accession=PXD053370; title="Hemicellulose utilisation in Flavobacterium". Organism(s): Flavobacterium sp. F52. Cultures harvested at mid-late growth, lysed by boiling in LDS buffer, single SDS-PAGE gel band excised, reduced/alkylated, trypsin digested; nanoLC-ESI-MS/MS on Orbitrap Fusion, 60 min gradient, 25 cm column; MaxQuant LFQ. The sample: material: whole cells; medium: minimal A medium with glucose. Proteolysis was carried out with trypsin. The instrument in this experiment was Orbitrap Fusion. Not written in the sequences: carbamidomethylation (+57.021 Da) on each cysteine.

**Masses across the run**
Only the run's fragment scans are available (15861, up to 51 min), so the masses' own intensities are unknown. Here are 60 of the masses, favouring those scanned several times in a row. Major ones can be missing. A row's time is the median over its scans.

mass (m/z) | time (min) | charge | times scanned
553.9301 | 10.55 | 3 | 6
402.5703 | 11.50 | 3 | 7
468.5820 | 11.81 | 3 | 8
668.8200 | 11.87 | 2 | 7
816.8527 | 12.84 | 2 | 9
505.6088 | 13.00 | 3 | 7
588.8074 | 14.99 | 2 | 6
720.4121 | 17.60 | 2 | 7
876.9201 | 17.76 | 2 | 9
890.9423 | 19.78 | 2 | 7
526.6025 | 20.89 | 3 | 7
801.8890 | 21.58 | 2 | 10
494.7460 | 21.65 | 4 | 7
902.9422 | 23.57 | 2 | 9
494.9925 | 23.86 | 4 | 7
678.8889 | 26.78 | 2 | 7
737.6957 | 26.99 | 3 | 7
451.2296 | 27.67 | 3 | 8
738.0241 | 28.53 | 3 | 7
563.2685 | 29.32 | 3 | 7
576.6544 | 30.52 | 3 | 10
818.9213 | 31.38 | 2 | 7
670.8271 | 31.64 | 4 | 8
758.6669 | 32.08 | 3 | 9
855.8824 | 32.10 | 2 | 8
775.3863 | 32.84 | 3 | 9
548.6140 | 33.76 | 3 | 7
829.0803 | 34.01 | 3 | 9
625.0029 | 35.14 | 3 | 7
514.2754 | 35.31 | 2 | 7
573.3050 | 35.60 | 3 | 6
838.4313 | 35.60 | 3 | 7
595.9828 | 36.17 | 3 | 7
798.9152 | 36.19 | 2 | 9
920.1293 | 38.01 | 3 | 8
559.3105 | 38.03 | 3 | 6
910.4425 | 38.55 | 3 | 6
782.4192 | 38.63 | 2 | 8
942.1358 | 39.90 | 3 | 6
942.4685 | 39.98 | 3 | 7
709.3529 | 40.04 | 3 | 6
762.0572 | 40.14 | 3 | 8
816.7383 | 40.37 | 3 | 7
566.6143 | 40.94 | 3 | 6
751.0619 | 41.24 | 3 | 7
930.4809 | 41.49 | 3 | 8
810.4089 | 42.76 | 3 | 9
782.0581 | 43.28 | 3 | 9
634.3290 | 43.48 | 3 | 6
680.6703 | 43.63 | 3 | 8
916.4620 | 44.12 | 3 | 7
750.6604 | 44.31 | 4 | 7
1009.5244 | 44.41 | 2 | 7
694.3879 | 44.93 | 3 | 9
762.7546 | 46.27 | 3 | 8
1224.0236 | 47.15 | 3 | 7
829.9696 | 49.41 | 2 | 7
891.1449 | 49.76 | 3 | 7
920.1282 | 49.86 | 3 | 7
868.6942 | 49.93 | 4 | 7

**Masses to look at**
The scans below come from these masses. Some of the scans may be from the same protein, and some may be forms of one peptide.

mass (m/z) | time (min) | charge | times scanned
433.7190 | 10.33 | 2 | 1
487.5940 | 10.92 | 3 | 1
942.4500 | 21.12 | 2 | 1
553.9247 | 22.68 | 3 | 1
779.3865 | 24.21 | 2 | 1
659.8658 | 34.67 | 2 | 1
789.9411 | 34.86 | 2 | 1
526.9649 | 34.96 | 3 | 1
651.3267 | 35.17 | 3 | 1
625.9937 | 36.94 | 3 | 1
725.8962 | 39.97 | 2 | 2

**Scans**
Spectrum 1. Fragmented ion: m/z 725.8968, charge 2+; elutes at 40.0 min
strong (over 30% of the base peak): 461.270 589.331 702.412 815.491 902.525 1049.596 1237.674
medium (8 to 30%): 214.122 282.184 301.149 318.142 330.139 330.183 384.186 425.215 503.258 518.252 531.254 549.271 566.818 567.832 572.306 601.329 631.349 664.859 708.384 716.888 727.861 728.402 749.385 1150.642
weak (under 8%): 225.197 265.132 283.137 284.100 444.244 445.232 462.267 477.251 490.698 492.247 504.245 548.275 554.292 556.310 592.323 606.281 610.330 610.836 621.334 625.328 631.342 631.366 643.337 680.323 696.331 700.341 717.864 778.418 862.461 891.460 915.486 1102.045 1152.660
Sequence: NISSFSLLQNSLK (confidence 0.99)
Protein: Glutamine--tRNA ligase (SAMN02927916_0900, A0ABY0LCD1, Flavobacterium anhuiense)
Labelled peaks: 702.412 -> y6 | 902.525 -> y8 | 1049.596 -> y9 | 589.331 -> y5 | 815.491 -> y7 | 461.270 -> y4 | 572.306 -> y5-NH3 | 384.186 -> b4-H2O | 531.254 -> b5-H2O | 716.888 -> parent-H2O^2+ | 549.271 -> b5 | 749.385 -> b7 | 330.139 -> int(QNS) | 444.244 -> y4-NH3 | 862.461 -> b8

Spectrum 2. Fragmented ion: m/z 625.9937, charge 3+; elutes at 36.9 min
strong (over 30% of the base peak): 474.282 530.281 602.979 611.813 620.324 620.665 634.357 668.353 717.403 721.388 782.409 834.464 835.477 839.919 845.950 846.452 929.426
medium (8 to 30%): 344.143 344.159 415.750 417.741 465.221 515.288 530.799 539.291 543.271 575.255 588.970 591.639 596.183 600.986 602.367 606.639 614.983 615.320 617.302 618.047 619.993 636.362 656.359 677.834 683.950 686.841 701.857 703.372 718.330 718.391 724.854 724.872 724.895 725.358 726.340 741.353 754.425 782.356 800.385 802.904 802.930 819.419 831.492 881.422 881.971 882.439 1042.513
Sequence: NASEREIEILSEMVKK (confidence 0.90)
Protein: Glutamine--tRNA ligase (SAMN02927916_0900, A0ABY0LCD1, Flavobacterium anhuiense)
Labelled peaks: 721.388 -> y6 | 846.452 -> y14^2+ iso1 | 834.464 -> y7 | 845.950 -> y14^2+ | 929.426 -> b8 | 474.282 -> y8^2+ | 620.324 -> parent-NH3^3+ | 634.357 -> y5 | 530.281 -> y9-NH3^2+ | 344.159 -> b6^2+ | 619.993 -> parent-H2O^3+ | 417.741 -> y7^2+ | 800.385 -> b7 | 1042.513 -> b9 | 703.372 -> y6-H2O | 465.221 -> b8^2+ | 677.834 -> b12-NH3^2+

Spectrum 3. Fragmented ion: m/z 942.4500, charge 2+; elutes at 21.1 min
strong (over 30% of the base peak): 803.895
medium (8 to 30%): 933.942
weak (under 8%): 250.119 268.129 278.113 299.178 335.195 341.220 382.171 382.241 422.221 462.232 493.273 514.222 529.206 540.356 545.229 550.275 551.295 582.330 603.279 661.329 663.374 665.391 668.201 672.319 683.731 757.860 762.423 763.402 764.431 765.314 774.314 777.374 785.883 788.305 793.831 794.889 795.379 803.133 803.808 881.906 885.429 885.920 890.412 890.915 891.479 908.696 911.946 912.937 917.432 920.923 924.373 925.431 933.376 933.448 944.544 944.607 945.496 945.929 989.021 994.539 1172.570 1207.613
Sequence: NYPSTNNTTEVIQSTSK (confidence 0.99)
Protein: Peptidoglycan hydrolase (NU08_1228, A0A444W112, Flavobacterium anhuiense)
Labelled peaks: 803.895 -> y15^2+ | 933.942 -> parent-NH3^2+ | 794.889 -> y15-H2O^2+ | 663.374 -> y6 | 885.429 -> y16^2+ | 250.119 -> a2 | 1207.613 -> y11 | 422.221 -> y4 | 795.379 -> y15-NH3^2+ | 891.479 -> y8 | 550.275 -> y5 | 278.113 -> b2 | 933.448 -> parent-H2O^2+ | 545.229 -> b5-H2O | 762.423 -> y7 | 661.329 -> y12^2+ | 514.222 -> int(PSTNN) | 335.195 -> y3 | 341.220 -> int(VIQ) | 774.314 -> b7-NH3

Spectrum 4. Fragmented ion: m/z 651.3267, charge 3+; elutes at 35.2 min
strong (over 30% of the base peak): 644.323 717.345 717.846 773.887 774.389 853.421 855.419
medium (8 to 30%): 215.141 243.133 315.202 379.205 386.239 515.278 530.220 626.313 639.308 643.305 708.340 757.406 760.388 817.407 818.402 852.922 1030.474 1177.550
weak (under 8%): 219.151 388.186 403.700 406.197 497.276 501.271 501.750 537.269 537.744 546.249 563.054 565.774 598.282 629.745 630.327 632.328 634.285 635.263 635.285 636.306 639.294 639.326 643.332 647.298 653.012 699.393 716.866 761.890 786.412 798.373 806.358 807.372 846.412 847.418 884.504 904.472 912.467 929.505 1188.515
Sequence: ELYIEREDFLEEAPAK (confidence 0.99)
Protein: a variant or close relative of Glutamine--tRNA ligase (SAMN02927916_0900, A0ABY0LCD1, Flavobacterium anhuiense)
Labelled peaks: 855.419 -> y14^2+ | 774.389 -> y13^2+ iso1 | 644.323 -> y6 | 773.887 -> y13^2+ | 717.846 -> y12^2+ iso1 | 717.345 -> y12^2+ | 315.202 -> y3 | 757.406 -> y7 | 515.278 -> y5 | 708.340 -> y12-H2O^2+ | 386.239 -> y4 | 1177.550 -> b9-H2O | 379.205 -> y7^2+ | 530.220 -> int(ERED) | 243.133 -> b2 | 626.313 -> y6-H2O | 215.141 -> a2 | 1030.474 -> b8-H2O | 846.412 -> y14-H2O^2+ | 388.186 -> b3-H2O | 406.197 -> b3 | 598.282 -> b9^2+ | 501.271 -> b4-H2O | 786.412 -> b6-H2O | 904.472 -> y8 | 565.774 -> y10-H2O^2+

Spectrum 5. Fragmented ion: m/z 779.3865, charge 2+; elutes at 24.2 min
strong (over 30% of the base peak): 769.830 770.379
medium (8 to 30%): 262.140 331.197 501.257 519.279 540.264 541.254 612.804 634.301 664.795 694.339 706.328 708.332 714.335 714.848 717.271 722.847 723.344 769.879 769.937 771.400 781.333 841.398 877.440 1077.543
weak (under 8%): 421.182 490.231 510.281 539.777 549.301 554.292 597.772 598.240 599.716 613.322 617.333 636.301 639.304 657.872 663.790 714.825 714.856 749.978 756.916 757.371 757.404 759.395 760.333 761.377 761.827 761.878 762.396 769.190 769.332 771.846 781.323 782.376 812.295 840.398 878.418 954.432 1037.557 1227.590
Sequence: LGYFTVDKDSTPSK (confidence 0.99)
Protein: Glutamine--tRNA ligase (SAMN02927916_0900, A0ABY0LCD1, Flavobacterium anhuiense)
Labelled peaks: 770.379 -> parent-H2O^2+ | 694.339 -> y12^2+ | 612.804 -> y11^2+ | 706.328 -> b13^2+ | 714.335 -> y13-NH3^2+ | 723.344 -> y13^2+ iso1 | 331.197 -> y3 | 722.847 -> y13^2+ | 501.257 -> y5-H2O | 1077.543 -> y10 | 634.301 -> y6 | 519.279 -> y5 | 877.440 -> y8 | 1227.590 -> b11 | 762.396 -> y7

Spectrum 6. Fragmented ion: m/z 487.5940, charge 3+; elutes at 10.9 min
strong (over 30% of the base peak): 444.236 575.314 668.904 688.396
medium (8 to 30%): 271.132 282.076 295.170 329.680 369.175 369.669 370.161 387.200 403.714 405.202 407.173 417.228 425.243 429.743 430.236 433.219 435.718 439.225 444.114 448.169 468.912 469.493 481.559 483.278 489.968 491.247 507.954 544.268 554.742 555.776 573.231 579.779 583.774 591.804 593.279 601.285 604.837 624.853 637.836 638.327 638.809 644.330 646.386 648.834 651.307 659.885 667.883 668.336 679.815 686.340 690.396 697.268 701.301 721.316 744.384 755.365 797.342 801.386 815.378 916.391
Sequence: GKKEENSINNSLK (confidence 0.90)
Protein: Glutamine--tRNA ligase (SAMN02927916_0900, A0ABY0LCD1, Flavobacterium anhuiense)
Labelled peaks: 575.314 -> y5 | 688.396 -> y6 | 444.236 -> y4-NH3 | 387.200 -> b7^2+ | 648.834 -> b12-H2O^2+ | 638.327 -> y11^2+ | 668.336 -> b6-H2O | 755.365 -> b7-H2O | 425.243 -> b4-H2O | 686.340 -> b6 | 601.285 -> b11^2+

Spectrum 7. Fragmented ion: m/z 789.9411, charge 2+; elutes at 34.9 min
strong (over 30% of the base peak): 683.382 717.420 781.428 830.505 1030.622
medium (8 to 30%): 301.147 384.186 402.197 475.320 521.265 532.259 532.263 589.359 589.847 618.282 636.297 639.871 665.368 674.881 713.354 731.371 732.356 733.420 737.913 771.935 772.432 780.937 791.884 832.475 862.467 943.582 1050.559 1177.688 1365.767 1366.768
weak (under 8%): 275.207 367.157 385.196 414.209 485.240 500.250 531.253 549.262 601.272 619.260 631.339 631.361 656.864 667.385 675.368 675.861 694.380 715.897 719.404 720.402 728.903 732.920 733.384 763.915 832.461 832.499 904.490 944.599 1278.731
Against scan 1, the neutral mass is about 128.09 Da heavier. Recurring here: that scan's b5 and b8. Shifted by that mass: that scan's y4 to 589.359 (y5 here), y5 to 717.420 (y6 here), y6 to 830.505 (y7 here), y7 to 943.582 (y8 here), y8 to 1030.622 (y9 here).
Sequence: NISSFSLLQNSLKK (confidence 0.99)
Protein: Glutamine--tRNA ligase (SAMN02927916_0900, A0ABY0LCD1, Flavobacterium anhuiense)
Labelled peaks: 717.420 -> y6 | 1030.622 -> y9 | 830.505 -> y7 | 781.428 -> parent-NH3^2+ | 589.359 -> y5 | 780.937 -> parent-H2O^2+ | 943.582 -> y8 | 1177.688 -> y10 | 384.186 -> b4-H2O | 475.320 -> y4 | 402.197 -> b4 | 521.265 -> a5 | 862.467 -> b8 | 731.371 -> b7-H2O | 636.297 -> b6 | 618.282 -> b6-H2O | 732.356 -> b7-NH3 | 531.253 -> b5-H2O | 549.262 -> b5 | 732.920 -> y13^2+ | 619.260 -> b6-NH3 | 275.207 -> y2

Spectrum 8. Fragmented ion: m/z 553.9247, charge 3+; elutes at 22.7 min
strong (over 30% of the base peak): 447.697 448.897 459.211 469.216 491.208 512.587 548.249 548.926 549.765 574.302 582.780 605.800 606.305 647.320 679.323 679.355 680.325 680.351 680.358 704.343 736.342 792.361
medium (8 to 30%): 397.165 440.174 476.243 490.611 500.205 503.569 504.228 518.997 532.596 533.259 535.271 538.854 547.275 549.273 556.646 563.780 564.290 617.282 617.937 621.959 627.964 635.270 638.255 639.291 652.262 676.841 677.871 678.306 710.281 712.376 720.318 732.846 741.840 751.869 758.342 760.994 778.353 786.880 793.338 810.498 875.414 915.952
Sequence: STNM(ox)LM(ox)RDPIMYR (confidence 0.99)
Protein: Glutamine--tRNA ligase (SAMN02927916_0900, A0ABY0LCD1, Flavobacterium anhuiense)
Labelled peaks: 736.342 -> y11^2+ | 704.343 -> y11-CH4SO^2+ | 548.249 -> parent-NH3^3+ | 469.216 -> y3 | 606.305 -> y9^2+ iso1 | 491.208 -> b8^2+ | 605.800 -> y9^2+ | 679.323 -> y10^2+ | 647.320 -> y10-CH4SO^2+ | 679.355 -> y5 | 778.353 -> y12-NH3^2+ | 564.290 -> y4-H2O | 710.281 -> b6

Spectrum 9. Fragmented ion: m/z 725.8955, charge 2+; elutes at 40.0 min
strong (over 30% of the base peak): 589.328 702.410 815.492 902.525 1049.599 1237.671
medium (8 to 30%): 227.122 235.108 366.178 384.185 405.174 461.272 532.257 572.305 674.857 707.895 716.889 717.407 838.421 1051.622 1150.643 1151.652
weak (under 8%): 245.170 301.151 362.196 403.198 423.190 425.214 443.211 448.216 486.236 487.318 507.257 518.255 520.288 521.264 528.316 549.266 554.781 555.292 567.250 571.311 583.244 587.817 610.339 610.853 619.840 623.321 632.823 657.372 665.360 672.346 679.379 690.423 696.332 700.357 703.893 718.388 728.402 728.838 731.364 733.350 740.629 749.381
Same precursor as scan 1 and at about the same time. Shared peaks include that scan's b5, b7, y4, y5, y6, y7, y8 and y9.
Sequence: NISSFSLLQNSLK (confidence 0.99)
Protein: Glutamine--tRNA ligase (SAMN02927916_0900, A0ABY0LCD1, Flavobacterium anhuiense)
Labelled peaks: 902.525 -> y8 | 702.410 -> y6 | 589.328 -> y5 | 1049.599 -> y9 | 815.492 -> y7 | 461.272 -> y4 | 384.185 -> b4-H2O | 572.305 -> y5-NH3 | 235.108 -> int(SF) | 716.889 -> parent-H2O^2+ | 731.364 -> b7-H2O | 549.266 -> b5 | 571.311 -> y5-H2O | 749.381 -> b7

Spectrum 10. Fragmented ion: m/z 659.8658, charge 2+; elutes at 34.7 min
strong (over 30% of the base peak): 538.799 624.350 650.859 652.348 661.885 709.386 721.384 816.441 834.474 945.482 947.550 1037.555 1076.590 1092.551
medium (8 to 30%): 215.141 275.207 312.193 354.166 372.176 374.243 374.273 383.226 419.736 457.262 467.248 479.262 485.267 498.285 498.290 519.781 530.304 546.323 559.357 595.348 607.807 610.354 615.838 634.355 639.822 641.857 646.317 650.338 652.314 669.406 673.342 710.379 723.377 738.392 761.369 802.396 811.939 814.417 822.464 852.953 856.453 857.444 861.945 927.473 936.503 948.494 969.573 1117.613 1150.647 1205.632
Relative to scan 2, the neutral mass is about 557.24 Da lighter. Recurring here: that scan's y5, y6 and y7. Moved by the same mass: that scan's b8 to 372.176 (b3 here), b9 to 485.267 (b4 here).
Sequence: EIEILSEMVKK (confidence 0.99)
Protein: Glutamine--tRNA ligase (SAMN02927916_0900, A0ABY0LCD1, Flavobacterium anhuiense)
Labelled peaks: 721.384 -> y6 | 834.474 -> y7 | 650.859 -> parent-H2O^2+ | 1076.590 -> y9 | 947.550 -> y8 | 538.799 -> y9^2+ | 467.248 -> b4-H2O | 275.207 -> y2 | 485.267 -> b4 | 372.176 -> b3 | 354.166 -> b3-H2O | 457.262 -> a4 | 595.348 -> y10^2+ | 634.355 -> y5 | 215.141 -> a2 | 814.417 -> b7 | 374.273 -> y3

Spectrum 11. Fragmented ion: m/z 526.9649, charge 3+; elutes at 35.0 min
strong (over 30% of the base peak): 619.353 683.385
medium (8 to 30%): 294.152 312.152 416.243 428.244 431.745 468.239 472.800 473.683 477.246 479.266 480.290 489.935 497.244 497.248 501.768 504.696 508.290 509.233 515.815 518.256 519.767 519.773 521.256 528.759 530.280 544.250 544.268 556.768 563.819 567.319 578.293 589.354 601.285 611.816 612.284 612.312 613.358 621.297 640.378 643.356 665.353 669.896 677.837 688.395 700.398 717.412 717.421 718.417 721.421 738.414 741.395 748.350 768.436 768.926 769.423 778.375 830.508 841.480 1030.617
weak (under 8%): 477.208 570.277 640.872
Same neutral mass as scan 7, at another charge and at about the same time. The peaks in common include that scan's y6, y7 and y9.
Sequence: NISSFSLLQNSLKK (confidence 0.90)
Protein: Glutamine--tRNA ligase (SAMN02927916_0900, A0ABY0LCD1, Flavobacterium anhuiense)
Labelled peaks: 830.508 -> y7 | 589.354 -> y10^2+ | 515.815 -> y9^2+ | 717.421 -> y6 | 700.398 -> y6-NH3 | 1030.617 -> y9

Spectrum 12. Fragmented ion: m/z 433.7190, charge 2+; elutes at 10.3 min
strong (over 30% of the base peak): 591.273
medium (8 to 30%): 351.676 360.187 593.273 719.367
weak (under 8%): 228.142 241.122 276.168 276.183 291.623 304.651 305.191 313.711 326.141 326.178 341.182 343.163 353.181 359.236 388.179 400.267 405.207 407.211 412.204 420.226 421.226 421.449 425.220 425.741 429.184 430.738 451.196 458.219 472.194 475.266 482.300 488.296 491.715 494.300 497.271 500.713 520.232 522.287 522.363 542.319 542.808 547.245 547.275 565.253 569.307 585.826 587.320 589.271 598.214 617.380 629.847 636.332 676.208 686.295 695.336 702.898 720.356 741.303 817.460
Sequence: FKADETR (confidence 0.98)
Labelled peaks: 591.273 -> b5 | 360.187 -> y6^2+ | 719.367 -> y6 | 351.676 -> y6-NH3^2+ | 520.232 -> y4 | 276.168 -> b2 | 405.207 -> y3 | 388.179 -> y3-NH3

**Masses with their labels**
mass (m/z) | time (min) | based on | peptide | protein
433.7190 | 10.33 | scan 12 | FKADETR | -
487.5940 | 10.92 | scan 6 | GKKEENSINNSLK | Glutamine--tRNA ligase (A0ABY0LCD1)
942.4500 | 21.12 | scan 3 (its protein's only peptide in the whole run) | NYPSTNNTTEVIQSTSK | Peptidoglycan hydrolase (A0A444W112) (rests on one peptide)
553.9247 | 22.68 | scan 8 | STNM(ox)LM(ox)RDPIMYR | Glutamine--tRNA ligase (A0ABY0LCD1)
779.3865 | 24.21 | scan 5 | LGYFTVDKDSTPSK | Glutamine--tRNA ligase (A0ABY0LCD1)
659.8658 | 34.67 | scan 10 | EIEILSEMVKK | Glutamine--tRNA ligase (A0ABY0LCD1)
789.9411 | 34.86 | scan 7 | NISSFSLLQNSLKK | Glutamine--tRNA ligase (A0ABY0LCD1)
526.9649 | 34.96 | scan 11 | NISSFSLLQNSLKK | Glutamine--tRNA ligase (A0ABY0LCD1)
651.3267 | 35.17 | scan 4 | ELYIEREDFLEEAPAK | a variant or close relative of Glutamine--tRNA ligase (A0ABY0LCD1)
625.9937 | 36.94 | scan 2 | NASEREIEILSEMVKK | Glutamine--tRNA ligase (A0ABY0LCD1)
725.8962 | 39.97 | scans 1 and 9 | NISSFSLLQNSLK | Glutamine--tRNA ligase (A0ABY0LCD1)

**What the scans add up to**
- Scans 1, 2, 4, 5, 6, 7, 8, 9, 10 and 11: 8 peptides of Glutamine--tRNA ligase (SAMN02927916_0900, A0ABY0LCD1, Flavobacterium anhuiense) or of its close relatives.